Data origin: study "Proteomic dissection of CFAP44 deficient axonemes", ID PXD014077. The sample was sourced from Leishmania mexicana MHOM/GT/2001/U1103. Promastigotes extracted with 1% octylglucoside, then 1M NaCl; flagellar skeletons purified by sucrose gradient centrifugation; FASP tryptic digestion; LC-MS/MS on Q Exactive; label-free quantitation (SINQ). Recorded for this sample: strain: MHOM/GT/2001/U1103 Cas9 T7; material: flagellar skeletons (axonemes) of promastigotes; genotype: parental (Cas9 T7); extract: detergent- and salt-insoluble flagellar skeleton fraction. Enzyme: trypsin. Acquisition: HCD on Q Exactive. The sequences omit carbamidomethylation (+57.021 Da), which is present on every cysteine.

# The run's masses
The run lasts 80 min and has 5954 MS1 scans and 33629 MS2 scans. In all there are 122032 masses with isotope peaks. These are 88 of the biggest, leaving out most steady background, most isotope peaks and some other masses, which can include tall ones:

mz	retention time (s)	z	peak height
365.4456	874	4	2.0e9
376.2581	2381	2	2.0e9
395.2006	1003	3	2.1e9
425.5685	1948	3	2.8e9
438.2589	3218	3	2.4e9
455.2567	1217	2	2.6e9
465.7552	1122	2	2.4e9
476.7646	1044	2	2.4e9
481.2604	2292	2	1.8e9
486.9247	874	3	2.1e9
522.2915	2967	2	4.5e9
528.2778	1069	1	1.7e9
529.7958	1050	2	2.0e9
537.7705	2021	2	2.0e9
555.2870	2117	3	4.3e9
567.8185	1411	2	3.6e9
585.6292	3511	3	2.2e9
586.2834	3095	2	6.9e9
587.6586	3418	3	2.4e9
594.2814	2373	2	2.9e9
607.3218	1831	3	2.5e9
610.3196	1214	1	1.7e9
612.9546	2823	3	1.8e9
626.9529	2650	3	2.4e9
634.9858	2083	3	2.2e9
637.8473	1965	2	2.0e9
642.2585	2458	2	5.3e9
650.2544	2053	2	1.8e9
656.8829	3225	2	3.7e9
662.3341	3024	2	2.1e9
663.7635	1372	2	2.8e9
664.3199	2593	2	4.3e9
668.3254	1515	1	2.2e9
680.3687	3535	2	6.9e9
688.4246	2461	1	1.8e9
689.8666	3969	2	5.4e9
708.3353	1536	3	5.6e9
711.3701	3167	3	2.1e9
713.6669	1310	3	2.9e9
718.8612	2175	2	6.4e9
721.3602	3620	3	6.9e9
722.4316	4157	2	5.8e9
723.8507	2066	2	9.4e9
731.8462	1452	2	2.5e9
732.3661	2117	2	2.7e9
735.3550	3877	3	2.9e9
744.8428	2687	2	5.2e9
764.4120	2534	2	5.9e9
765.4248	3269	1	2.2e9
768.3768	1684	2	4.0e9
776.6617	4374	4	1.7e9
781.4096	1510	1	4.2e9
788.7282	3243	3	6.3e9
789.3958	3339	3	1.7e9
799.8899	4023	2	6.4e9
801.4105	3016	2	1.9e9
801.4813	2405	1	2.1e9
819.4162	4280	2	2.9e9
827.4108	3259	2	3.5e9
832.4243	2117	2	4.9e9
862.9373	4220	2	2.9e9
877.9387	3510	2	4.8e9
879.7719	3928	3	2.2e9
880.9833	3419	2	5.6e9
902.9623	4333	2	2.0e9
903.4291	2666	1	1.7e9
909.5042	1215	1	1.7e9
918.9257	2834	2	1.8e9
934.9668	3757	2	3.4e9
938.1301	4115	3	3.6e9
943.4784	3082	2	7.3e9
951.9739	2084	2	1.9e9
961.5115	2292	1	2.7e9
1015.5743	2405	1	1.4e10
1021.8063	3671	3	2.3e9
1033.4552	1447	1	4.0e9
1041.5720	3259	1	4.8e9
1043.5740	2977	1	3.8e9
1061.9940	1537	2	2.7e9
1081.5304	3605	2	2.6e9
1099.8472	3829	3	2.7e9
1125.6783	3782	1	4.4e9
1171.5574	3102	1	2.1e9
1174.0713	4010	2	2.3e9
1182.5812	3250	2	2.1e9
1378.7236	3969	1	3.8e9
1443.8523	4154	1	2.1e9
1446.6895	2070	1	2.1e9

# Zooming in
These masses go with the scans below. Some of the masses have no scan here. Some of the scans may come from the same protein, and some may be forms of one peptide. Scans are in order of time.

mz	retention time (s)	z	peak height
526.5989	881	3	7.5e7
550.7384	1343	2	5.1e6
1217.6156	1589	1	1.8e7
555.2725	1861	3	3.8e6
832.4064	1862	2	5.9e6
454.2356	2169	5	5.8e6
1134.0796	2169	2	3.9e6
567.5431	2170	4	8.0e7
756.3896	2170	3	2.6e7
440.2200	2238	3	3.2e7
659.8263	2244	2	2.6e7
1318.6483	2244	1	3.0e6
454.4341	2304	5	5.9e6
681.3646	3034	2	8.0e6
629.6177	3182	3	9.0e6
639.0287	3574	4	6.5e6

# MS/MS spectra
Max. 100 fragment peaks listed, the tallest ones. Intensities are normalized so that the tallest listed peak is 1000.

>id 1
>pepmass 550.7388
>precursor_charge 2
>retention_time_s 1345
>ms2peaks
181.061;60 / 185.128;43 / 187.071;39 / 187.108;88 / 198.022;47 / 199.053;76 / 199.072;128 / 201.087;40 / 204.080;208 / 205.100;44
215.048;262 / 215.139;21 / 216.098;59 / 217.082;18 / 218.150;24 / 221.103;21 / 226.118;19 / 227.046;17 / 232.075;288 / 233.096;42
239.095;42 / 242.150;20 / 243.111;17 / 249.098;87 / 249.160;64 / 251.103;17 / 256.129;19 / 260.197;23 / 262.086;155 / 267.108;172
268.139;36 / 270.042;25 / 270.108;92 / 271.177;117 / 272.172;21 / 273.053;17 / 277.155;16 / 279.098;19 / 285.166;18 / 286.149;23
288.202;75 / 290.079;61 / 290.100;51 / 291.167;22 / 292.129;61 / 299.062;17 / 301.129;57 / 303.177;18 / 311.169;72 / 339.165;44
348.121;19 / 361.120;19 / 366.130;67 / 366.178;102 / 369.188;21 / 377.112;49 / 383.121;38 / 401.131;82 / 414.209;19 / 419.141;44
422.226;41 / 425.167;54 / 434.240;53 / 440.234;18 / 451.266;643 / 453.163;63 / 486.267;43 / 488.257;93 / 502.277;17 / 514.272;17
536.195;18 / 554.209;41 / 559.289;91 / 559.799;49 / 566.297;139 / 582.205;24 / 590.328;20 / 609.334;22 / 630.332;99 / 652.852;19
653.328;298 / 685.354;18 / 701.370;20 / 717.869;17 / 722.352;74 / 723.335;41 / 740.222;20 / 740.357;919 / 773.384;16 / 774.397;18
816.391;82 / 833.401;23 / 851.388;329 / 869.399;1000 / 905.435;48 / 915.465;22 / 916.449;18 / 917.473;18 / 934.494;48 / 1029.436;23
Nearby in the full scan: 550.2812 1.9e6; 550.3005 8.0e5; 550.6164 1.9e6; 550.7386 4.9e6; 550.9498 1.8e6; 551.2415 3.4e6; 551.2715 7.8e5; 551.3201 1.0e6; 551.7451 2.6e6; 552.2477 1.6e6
Shortlist:
1. ACESSDYIR [0.99]
From: Tubulin gamma chain (LMXM_25_0960, E9AXH4)
Ion assignments:
y(2): 288.20
y(3): 451.27
y(4): 566.30
y(5): 653.33
y(6): 740.36
y(7): 869.40
y(8): 1029.44
b(2): 232.08
b(3): 361.12
y(2)-NH3: 271.18
y(3)-NH3: 434.24
y(6)-H2O: 722.35
y(6)-NH3: 723.34
y(7)-H2O: 851.39
a(2): 204.08
int(ES-H2O): 199.07
int(ES): 217.08
int(YI-CO): 249.16
int(DY-CO): 251.10
int(CE-CO): 262.09
int(YI): 277.16
int(DY): 279.10
int(CE): 290.08
int(SSD): 290.10
int(SDY-H2O): 348.12
int(SDY): 366.13
int(CES): 377.11
int(ESSD): 419.14
int(SSDY): 453.16

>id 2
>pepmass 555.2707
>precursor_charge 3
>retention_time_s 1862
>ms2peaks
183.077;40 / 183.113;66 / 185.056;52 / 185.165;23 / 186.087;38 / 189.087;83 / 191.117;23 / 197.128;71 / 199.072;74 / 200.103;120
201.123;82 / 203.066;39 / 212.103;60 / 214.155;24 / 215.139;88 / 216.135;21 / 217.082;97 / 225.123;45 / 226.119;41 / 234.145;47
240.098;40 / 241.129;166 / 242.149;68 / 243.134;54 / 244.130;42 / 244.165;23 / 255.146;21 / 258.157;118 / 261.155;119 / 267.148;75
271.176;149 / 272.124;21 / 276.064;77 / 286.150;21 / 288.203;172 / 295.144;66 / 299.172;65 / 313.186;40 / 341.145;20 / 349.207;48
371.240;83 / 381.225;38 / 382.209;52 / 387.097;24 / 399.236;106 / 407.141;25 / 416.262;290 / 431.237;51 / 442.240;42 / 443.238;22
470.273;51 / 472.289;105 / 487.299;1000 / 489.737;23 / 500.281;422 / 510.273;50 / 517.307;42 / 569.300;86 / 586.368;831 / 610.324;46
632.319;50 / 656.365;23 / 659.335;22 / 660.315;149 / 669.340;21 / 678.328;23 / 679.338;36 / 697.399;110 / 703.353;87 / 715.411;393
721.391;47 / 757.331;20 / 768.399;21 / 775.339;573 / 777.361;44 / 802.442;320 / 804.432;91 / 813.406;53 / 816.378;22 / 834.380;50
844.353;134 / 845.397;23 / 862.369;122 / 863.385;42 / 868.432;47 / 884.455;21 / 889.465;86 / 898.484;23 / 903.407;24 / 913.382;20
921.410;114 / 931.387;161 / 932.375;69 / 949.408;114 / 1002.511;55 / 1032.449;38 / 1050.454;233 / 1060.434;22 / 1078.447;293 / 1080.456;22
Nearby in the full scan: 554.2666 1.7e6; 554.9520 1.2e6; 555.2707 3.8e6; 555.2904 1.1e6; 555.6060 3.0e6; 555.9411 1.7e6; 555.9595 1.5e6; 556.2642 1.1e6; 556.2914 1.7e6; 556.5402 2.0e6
Shortlist:
1. TRLECDSSEVAQLR [0.90]
From: Uncharacterized protein (LMXM_30_1380, E9B1T6)
Ion assignments:
y(2): 288.20
y(3): 416.26
y(4): 487.30
y(5): 586.37
y(6): 715.41
y(7): 802.44
y(8): 889.47
b(2): 258.16
b(3): 371.24
b(4): 500.28
b(5): 660.32
b(6): 775.34
b(7): 862.37
b(8): 949.41
b(9): 1078.45
y(2)-NH3: 271.18
y(3)-NH3: 399.24
y(4)-NH3: 470.27
y(6)-H2O: 697.40
y(6)-H2O(2+): 349.21
b(2)-NH3: 241.13
b(6)-H2O: 757.33
b(7)-H2O: 844.35
b(8)-H2O: 931.39
b(8)-NH3: 932.38
b(9)-H2O: 1060.43
a(4): 472.29
a(5): 632.32
a(7): 834.38
a(8): 921.41
a(9): 1050.45
int(DS-H2O): 185.06
int(SE-CO): 189.09
int(SE-H2O): 199.07
int(AQ): 200.10
int(DS): 203.07
int(QL-CO): 214.16
int(LE-CO): 215.14
int(SE): 217.08
int(LE-H2O): 225.12
int(QL): 242.15
int(LE): 243.13
int(CD): 276.06
int(VAQ): 299.17
int(AQL): 313.19

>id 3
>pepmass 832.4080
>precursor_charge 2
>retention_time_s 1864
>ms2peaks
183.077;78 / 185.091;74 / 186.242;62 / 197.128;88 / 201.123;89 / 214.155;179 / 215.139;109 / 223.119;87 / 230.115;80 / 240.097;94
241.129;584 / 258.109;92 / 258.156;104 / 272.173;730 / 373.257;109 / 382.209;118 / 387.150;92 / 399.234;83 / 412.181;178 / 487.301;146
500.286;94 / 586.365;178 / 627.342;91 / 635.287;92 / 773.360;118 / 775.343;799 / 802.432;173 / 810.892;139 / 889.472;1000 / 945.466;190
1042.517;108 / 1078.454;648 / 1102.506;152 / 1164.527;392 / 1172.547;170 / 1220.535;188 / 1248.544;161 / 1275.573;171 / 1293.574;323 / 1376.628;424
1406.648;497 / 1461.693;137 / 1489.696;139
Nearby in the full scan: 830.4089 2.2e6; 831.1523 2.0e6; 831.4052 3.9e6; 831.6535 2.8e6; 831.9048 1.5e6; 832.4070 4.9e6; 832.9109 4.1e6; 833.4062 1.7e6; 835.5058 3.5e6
Same neutral mass as scan 2, at another charge and at about the same time. Shared peaks include that scan's b(2), b(4), b(6), b(9), y(4), y(5), y(7) and y(8).
Shortlist:
1. TRLECDSSEVAQLR [0.99]
From: Uncharacterized protein (LMXM_30_1380, E9B1T6)
Ion assignments:
y(4): 487.30
y(5): 586.37
y(7): 802.43
y(8): 889.47
y(10): 1164.53
y(11): 1293.57
y(12): 1406.65
b(2): 258.16
b(4): 500.29
b(6): 775.34
b(9): 1078.45
b(11): 1248.54
b(12): 1376.63
b(13): 1489.70
y(3)-NH3: 399.23
y(11)-H2O: 1275.57
y(13)-NH3(2+): 773.36
b(2)-NH3: 241.13
a(13): 1461.69

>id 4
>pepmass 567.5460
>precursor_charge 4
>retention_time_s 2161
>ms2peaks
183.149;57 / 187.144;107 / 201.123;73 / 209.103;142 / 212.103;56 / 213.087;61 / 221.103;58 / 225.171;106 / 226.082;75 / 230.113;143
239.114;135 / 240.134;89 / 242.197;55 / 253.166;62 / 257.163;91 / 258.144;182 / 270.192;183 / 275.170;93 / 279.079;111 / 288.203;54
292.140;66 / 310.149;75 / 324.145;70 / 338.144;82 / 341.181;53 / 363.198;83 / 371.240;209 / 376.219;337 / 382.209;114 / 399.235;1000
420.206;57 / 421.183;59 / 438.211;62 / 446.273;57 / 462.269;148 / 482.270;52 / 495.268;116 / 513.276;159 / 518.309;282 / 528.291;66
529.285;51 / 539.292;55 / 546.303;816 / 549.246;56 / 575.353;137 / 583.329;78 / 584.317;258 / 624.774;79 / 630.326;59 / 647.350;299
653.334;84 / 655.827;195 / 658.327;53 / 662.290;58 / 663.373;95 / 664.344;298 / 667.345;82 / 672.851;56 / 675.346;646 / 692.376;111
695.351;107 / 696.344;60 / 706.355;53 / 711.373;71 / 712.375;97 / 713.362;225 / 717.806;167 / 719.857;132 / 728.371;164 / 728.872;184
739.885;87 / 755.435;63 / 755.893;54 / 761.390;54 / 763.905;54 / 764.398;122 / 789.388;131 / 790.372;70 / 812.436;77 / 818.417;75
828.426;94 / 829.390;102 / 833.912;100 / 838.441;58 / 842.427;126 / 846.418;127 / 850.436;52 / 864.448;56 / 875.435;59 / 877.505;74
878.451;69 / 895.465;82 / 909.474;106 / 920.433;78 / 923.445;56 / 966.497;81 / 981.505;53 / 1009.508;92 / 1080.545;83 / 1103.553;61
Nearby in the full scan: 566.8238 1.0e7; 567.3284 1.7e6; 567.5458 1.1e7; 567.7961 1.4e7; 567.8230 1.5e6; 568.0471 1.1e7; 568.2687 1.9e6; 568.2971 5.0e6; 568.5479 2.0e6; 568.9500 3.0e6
Shortlist:
1. RLEFENGPLRDQVEAHTQK [0.99]
From: Letm1 RBD domain-containing protein (LMXM_21_1555, E9AVE2)
Ion assignments:
y(2): 275.17
y(3): 376.22
y(4): 513.28
y(5): 584.32
y(6): 713.36
y(7): 812.44
y(12)(2+): 711.37
y(13)(2+): 739.89
b(2): 270.19
b(3): 399.24
b(4): 546.30
b(5): 675.35
b(6): 789.39
b(7): 846.42
b(11)(2+): 664.34
b(12)(2+): 728.37
b(14)(2+): 842.43
y(2)-NH3: 258.14
y(4)-H2O: 495.27
y(6)-H2O: 695.35
y(6)-NH3: 696.34
y(8)-NH3: 923.45
b(2)-NH3: 253.17
b(3)-NH3: 382.21
b(4)-H2O: 528.29
b(4)-NH3: 529.29
b(5)-NH3: 658.33
b(7)-NH3: 829.39
b(11)-NH3(2+): 655.83
b(12)-NH3(2+): 719.86
b(14)-NH3(2+): 833.91
a(2): 242.20
a(3): 371.24
a(4): 518.31
a(5): 647.35
a(6): 761.39
a(7): 818.42
int(AH): 209.10
int(TQ-H2O): 212.10
int(HT-H2O): 221.10
int(TQ): 230.11
int(HT): 239.11
int(AHT-H2O): 292.14
int(AHT): 310.15
int(EAH): 338.14
int(AHTQ): 438.21
int(PLRD): 482.27
b(12)(2+) iso1: 728.87

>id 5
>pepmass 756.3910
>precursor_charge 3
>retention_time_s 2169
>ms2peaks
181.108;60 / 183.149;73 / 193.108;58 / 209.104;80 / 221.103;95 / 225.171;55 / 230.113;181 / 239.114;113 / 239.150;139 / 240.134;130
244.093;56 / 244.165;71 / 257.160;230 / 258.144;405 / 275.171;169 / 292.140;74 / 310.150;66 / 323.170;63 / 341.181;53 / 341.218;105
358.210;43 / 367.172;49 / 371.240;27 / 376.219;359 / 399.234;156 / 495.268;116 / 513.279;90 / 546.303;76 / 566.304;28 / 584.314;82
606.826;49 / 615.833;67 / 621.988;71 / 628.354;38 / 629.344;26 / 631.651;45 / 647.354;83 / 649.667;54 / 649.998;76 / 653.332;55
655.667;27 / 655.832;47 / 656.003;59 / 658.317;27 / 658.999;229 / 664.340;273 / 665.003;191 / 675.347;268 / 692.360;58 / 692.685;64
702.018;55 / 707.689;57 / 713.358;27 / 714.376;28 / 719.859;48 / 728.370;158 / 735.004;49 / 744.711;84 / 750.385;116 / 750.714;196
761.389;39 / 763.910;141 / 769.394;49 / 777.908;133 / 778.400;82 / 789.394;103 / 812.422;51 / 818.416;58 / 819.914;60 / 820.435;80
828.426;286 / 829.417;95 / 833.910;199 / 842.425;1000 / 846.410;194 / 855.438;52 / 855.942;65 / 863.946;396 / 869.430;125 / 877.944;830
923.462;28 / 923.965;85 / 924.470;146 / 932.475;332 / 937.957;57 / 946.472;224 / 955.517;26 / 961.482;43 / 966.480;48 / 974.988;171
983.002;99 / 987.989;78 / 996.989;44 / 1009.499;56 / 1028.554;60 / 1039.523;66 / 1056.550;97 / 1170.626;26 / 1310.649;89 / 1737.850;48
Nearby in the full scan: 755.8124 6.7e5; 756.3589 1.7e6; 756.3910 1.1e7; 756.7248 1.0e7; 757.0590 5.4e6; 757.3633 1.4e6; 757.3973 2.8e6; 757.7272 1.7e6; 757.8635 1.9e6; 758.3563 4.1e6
Same neutral mass as scan 4, at another charge and at about the same time. Shared peaks include that scan's b(12)(2+), b(14)(2+), y(2), y(3), y(4), y(5), y(6) and y(7).
Shortlist:
1. RLEFENGPLRDQVEAHTQK [0.99]
From: Letm1 RBD domain-containing protein (LMXM_21_1555, E9AVE2)
Ion assignments:
y(2): 275.17
y(3): 376.22
y(4): 513.28
y(5): 584.31
y(6): 713.36
y(7): 812.42
b(3): 399.23
b(4): 546.30
b(5): 675.35
b(6): 789.39
b(7): 846.41
b(9): 1056.55
b(10)(2+): 606.83
b(11)(2+): 664.34
b(12)(2+): 728.37
b(13)(2+): 777.91
b(14)(2+): 842.43
b(15)(2+): 877.94
b(16)(2+): 946.47
b(17)(2+): 996.99
y(2)-H2O: 257.16
y(2)-NH3: 258.14
y(3)-H2O: 358.21
y(4)-H2O: 495.27
y(5)-H2O: 566.30
y(8)-NH3: 923.46
b(5)-NH3: 658.32
b(9)-NH3: 1039.52
b(11)-NH3: 1310.65
b(11)-NH3(2+): 655.83
b(12)-NH3(2+): 719.86
b(13)-NH3(2+): 769.39
b(14)-NH3(2+): 833.91
b(15)-NH3: 1737.85
b(15)-NH3(2+): 869.43
b(16)-NH3(2+): 937.96
b(17)-H2O(2+): 987.99
a(3): 371.24
a(5): 647.35
a(6): 761.39
a(7): 818.42
a(9): 1028.55
parent-H2O(3+): 750.39
parent-NH3(3+): 750.71
int(AH-CO): 181.11
int(AH): 209.10
int(HT-H2O): 221.10
int(TQ): 230.11
int(HT): 239.11
int(EN): 244.09
int(AHT-H2O): 292.14
int(AHT): 310.15
int(HTQ): 367.17

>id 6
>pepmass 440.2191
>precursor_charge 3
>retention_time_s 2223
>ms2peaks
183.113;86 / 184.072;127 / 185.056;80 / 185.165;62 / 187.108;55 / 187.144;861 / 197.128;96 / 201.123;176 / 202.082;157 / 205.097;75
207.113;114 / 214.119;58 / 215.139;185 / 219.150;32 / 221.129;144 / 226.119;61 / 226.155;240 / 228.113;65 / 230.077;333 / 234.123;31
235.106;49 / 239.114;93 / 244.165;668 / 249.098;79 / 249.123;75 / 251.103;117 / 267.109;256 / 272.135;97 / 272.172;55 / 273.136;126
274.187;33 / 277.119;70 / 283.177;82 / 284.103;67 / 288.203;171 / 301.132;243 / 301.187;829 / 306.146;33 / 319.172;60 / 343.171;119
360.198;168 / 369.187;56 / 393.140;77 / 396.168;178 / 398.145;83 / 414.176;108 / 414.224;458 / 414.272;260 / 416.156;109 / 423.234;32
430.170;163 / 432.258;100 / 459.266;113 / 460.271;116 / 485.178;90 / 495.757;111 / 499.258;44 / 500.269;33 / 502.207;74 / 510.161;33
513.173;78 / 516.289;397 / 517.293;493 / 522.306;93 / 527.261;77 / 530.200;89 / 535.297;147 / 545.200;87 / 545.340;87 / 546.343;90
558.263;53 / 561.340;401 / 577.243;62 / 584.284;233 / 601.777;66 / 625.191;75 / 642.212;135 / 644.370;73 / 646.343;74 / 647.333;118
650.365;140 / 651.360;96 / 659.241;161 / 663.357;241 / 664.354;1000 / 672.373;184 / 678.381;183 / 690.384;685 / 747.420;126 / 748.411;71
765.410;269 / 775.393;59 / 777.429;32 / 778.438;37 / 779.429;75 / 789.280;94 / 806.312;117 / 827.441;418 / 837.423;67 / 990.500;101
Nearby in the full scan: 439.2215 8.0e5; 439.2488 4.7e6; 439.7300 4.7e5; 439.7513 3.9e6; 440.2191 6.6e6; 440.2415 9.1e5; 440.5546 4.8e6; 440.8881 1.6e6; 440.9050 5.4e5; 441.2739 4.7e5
Shortlist:
1. VNDYHEFLGPK [0.99]
From: Letm1 RBD domain-containing protein (LMXM_21_1555, E9AVE2)
Ion assignments:
y(2): 244.17
y(3): 301.19
y(4): 414.27
y(5): 561.34
y(6): 690.38
y(7): 827.44
y(7)(2+): 414.22
y(8): 990.50
y(8)(2+): 495.76
b(2): 214.12
y(2)-H2O: 226.16
y(3)-H2O: 283.18
y(6)-H2O: 672.37
y(10)-NH3(2+): 601.78
int(NDY): 393.14
int(HEF-H2O): 396.17
int(HEF): 414.18
int(DYH): 416.16
int(YHE): 430.17
int(HEFL): 527.26
int(NDYH): 530.20
int(DYHE): 545.20
int(YHEF): 577.24
Further peaks fit a co-eluting peptide: LTFGVANR (2+), giving b(2) 215.14, y(3) 360.20, y(4) 459.27, y(5) 516.29, y(6) 663.36

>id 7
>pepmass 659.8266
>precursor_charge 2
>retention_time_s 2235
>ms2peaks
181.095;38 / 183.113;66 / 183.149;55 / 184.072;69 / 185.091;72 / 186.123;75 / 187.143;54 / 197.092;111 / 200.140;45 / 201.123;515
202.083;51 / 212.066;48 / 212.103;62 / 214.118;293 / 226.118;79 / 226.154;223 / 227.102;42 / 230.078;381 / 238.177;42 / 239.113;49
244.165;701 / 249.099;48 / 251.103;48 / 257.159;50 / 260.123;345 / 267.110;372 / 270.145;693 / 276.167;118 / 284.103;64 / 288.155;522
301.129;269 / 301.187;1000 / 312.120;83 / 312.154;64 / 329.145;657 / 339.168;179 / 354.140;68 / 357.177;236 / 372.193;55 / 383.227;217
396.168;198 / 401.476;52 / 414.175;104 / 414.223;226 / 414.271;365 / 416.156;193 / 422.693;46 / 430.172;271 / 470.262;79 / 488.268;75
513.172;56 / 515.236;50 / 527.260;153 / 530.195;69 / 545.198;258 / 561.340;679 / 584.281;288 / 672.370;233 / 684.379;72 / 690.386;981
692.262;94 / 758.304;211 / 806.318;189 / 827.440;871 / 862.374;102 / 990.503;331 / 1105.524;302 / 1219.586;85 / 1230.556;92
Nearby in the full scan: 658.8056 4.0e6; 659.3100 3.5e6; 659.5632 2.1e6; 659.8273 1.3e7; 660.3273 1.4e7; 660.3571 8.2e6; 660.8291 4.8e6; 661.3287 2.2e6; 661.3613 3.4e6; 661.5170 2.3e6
The same neutral mass as scan 6, at another charge and at about the same time. Recurring here: scan 6's y(2), y(3), y(4), y(5), y(6), y(7), y(7)(2+) and y(8).
Shortlist:
1. VNDYHEFLGPK [0.99]
From: Letm1 RBD domain-containing protein (LMXM_21_1555, E9AVE2)
Ion assignments:
y(2): 244.17
y(3): 301.19
y(4): 414.27
y(5): 561.34
y(6): 690.39
y(7): 827.44
y(7)(2+): 414.22
y(8): 990.50
y(9): 1105.52
y(10): 1219.59
b(2): 214.12
b(3): 329.15
b(6): 758.30
y(2)-H2O: 226.15
y(6)-H2O: 672.37
b(2)-NH3: 197.09
b(3)-NH3: 312.12
a(2): 186.12
int(ND-CO): 202.08
int(ND): 230.08
int(HE-CO): 239.11
int(HE-H2O): 249.10
int(HE): 267.11
int(YH): 301.13
int(HEF-H2O): 396.17
int(HEF): 414.18
int(DYH): 416.16
int(YHE): 430.17
int(HEFL): 527.26
int(NDYH): 530.20
int(DYHE): 545.20

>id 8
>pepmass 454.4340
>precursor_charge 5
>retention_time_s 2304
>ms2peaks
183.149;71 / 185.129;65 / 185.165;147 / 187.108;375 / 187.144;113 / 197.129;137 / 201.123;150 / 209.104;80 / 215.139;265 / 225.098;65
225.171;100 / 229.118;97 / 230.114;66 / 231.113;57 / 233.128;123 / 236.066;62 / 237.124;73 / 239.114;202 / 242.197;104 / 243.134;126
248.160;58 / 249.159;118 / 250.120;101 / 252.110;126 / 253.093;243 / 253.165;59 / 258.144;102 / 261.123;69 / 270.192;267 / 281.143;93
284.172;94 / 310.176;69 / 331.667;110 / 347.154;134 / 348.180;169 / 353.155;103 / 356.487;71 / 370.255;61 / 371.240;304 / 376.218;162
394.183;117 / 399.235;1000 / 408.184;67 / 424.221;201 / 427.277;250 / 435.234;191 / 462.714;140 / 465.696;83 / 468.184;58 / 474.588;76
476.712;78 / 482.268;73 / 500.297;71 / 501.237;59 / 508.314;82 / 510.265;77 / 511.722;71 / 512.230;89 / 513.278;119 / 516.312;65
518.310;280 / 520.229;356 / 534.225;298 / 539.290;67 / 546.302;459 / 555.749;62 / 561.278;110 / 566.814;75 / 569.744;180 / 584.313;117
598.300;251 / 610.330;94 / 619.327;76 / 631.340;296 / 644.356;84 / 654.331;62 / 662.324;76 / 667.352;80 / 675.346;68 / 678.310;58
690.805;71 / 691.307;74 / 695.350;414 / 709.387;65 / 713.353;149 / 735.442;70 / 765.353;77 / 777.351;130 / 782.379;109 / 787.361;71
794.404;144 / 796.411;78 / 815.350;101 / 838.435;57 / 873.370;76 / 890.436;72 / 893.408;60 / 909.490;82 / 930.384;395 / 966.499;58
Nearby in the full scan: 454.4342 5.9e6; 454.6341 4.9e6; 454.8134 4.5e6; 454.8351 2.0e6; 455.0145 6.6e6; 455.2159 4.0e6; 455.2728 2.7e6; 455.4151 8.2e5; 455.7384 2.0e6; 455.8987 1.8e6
Against scan 4, the neutral mass is about 0.98 Da heavier. Shared peaks include that scan's b(2), b(3), b(4), b(5), y(3), y(4), y(5) and y(6).
Shortlist:
1. RLEFEN(+0.98)GPLRDQVEAHTQK [0.85]
From: Letm1 RBD domain-containing protein (LMXM_21_1555, E9AVE2)
Ion assignments:
y(3): 376.22
y(4): 513.28
y(5): 584.31
y(6): 713.35
y(12)(3+): 474.59
b(2): 270.19
b(3): 399.24
b(4): 546.30
b(5): 675.35
y(2)-NH3: 258.14
y(6)-H2O: 695.35
y(6)-H2O(2+): 348.18
b(2)-NH3: 253.17
a(2): 242.20
a(3): 371.24
a(4): 518.31
int(PLRD): 482.27
int(PLRDQ): 610.33

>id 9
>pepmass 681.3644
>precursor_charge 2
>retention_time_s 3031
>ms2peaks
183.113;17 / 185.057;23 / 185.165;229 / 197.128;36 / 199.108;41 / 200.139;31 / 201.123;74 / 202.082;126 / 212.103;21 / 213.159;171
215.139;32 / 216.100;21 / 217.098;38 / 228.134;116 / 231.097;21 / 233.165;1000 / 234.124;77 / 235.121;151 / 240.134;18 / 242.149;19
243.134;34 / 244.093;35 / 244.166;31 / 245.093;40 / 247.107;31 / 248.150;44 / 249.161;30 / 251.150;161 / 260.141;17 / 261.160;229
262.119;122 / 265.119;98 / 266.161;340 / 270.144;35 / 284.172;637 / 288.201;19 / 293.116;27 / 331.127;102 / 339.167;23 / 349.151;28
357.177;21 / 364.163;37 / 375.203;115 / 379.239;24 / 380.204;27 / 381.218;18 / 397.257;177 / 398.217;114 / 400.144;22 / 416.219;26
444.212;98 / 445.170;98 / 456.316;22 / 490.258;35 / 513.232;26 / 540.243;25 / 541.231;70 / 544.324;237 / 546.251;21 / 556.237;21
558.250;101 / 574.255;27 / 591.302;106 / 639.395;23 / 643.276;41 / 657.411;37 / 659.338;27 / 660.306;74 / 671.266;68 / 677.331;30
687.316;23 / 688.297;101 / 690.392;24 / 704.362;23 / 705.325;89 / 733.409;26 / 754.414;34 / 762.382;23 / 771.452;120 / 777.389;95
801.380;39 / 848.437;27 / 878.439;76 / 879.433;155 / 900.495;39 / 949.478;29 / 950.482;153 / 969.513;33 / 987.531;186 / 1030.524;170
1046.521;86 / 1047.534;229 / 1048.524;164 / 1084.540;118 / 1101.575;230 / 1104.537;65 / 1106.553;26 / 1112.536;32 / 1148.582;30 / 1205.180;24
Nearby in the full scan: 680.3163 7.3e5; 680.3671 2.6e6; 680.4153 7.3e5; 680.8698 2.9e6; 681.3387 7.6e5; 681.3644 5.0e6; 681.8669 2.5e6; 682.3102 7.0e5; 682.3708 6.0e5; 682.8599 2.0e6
Shortlist:
1. LFNSENIFIHK [0.99]
From: Tubulin gamma chain (LMXM_25_0960, E9AXH4)
Ion assignments:
y(2): 284.17
y(3): 397.26
y(4): 544.32
y(5): 657.41
y(6): 771.45
y(7): 900.50
y(8): 987.53
y(9): 1101.58
b(2): 261.16
b(3): 375.20
b(6): 705.33
y(2)-H2O: 266.16
y(8)-H2O: 969.51
y(9)-NH3: 1084.54
b(5)-NH3: 574.26
b(6)-H2O: 687.32
b(6)-NH3: 688.30
b(7)-NH3: 801.38
a(2): 233.17
a(6): 677.33
int(NI-CO): 200.14
int(NS): 202.08
int(EN-CO): 216.10
int(NI): 228.13
int(FN-CO): 234.12
int(EN): 244.09
int(IH): 251.15
int(FN): 262.12
int(NSE): 331.13
int(ENI-H2O): 339.17
int(FNS): 349.15
int(ENI): 357.18
int(FIH): 398.22
int(SENI): 444.21
int(NSEN): 445.17

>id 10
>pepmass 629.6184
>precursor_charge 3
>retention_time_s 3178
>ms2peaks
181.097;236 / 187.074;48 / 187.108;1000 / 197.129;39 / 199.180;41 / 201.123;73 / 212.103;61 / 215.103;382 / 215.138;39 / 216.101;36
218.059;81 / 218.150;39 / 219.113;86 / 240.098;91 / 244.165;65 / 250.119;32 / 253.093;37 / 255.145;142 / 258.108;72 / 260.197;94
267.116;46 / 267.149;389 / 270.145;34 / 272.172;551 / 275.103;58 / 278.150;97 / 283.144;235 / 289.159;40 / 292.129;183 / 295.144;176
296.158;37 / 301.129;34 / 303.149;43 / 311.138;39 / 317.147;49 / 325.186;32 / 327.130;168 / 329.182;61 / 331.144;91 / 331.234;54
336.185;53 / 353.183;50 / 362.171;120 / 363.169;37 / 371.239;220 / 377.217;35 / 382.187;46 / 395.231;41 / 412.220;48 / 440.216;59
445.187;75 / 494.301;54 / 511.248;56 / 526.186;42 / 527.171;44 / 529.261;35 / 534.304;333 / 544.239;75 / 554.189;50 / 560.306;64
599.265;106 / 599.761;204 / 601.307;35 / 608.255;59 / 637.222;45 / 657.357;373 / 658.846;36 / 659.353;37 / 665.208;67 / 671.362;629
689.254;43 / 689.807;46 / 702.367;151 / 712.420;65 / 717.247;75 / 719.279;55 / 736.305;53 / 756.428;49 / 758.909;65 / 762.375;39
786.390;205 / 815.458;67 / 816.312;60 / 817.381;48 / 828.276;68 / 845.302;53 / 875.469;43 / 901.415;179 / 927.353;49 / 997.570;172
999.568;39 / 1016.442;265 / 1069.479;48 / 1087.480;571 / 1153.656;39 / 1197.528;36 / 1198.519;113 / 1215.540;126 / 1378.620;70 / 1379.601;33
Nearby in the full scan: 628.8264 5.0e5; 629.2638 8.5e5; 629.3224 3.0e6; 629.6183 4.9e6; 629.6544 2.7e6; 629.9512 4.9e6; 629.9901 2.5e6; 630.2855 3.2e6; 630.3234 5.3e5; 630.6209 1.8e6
Shortlist:
1. DVFFYQADDDHYVPR [0.99]
From: Tubulin gamma chain (LMXM_25_0960, E9AXH4)
Ion assignments:
y(2): 272.17
y(3): 371.24
y(4): 534.30
y(5): 671.36
y(5)(2+): 336.19
y(6): 786.39
y(7): 901.42
y(8): 1016.44
y(9): 1087.48
y(9)(2+): 544.24
y(10): 1215.54
y(11)(2+): 689.81
b(2): 215.10
b(3): 362.17
y(2)-NH3: 255.15
y(9)-H2O: 1069.48
y(10)-H2O: 1197.53
y(10)-NH3: 1198.52
y(10)-H2O(2+): 599.27
y(10)-NH3(2+): 599.76
a(2): 187.11
int(VP): 197.13
int(DH): 253.09
int(FF-CO): 267.15
int(FY-CO): 283.14
int(YQ): 292.13
int(FF): 295.14
int(HY): 301.13
int(FY): 311.14
int(YQA): 363.17

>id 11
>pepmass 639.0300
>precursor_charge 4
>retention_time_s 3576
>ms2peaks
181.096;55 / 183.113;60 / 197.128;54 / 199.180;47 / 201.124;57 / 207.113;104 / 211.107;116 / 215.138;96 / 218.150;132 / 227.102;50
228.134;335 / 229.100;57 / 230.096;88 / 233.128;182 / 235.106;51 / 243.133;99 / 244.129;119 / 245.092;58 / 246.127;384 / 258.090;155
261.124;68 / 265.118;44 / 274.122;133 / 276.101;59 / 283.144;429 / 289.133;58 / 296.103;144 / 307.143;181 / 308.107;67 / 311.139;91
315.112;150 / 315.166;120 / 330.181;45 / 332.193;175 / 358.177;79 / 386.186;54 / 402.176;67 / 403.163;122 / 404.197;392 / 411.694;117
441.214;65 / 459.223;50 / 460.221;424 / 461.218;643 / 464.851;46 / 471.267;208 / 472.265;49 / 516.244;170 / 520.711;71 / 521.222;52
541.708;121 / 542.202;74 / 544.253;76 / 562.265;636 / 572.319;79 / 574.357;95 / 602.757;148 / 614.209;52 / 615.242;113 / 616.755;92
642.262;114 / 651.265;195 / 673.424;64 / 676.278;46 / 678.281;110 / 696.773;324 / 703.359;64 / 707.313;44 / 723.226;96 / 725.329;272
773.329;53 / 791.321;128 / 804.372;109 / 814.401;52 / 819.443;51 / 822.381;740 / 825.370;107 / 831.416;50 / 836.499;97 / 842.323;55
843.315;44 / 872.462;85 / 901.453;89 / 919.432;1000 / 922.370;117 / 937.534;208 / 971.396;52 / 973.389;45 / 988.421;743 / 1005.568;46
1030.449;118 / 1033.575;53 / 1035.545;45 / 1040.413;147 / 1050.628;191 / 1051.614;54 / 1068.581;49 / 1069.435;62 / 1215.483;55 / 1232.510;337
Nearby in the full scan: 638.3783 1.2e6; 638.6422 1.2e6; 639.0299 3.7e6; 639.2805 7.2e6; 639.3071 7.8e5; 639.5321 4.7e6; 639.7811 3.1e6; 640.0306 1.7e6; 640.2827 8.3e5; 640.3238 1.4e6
Shortlist: unknown

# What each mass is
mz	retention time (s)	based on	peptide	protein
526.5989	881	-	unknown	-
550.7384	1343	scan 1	ACESSDYIR	Tubulin gamma chain (E9AXH4)
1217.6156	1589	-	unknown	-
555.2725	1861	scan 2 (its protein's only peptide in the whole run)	TRLECDSSEVAQLR	Uncharacterized protein (E9B1T6) (rests on one peptide)
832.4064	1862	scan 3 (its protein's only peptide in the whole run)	TRLECDSSEVAQLR	Uncharacterized protein (E9B1T6) (rests on one peptide)
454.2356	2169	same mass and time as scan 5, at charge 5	RLEFENGPLRDQVEAHTQK	Letm1 RBD domain-containing protein (E9AVE2)
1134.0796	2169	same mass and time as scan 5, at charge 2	RLEFENGPLRDQVEAHTQK	Letm1 RBD domain-containing protein (E9AVE2)
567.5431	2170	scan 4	RLEFENGPLRDQVEAHTQK	Letm1 RBD domain-containing protein (E9AVE2)
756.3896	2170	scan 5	RLEFENGPLRDQVEAHTQK	Letm1 RBD domain-containing protein (E9AVE2)
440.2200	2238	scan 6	VNDYHEFLGPK	Letm1 RBD domain-containing protein (E9AVE2)
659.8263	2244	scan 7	VNDYHEFLGPK	Letm1 RBD domain-containing protein (E9AVE2)
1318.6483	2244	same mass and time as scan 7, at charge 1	VNDYHEFLGPK	Letm1 RBD domain-containing protein (E9AVE2)
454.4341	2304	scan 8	RLEFEN(+0.98)GPLRDQVEAHTQK	Letm1 RBD domain-containing protein (E9AVE2)
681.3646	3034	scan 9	LFNSENIFIHK	Tubulin gamma chain (E9AXH4)
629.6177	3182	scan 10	DVFFYQADDDHYVPR	Tubulin gamma chain (E9AXH4)
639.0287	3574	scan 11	unknown	-

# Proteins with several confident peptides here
- Scans 1, 9 and 10: 3 peptides of Tubulin gamma chain (LMXM_25_0960, E9AXH4). These scans cover residues 49-63, 85-95 and 437-445 of its 447 residues.
- Scans 4, 5, 6, 7 and 8: 2 peptides of Letm1 RBD domain-containing protein (LMXM_21_1555, E9AVE2). These scans cover residues 292-302 and 355-373 of its 395 residues.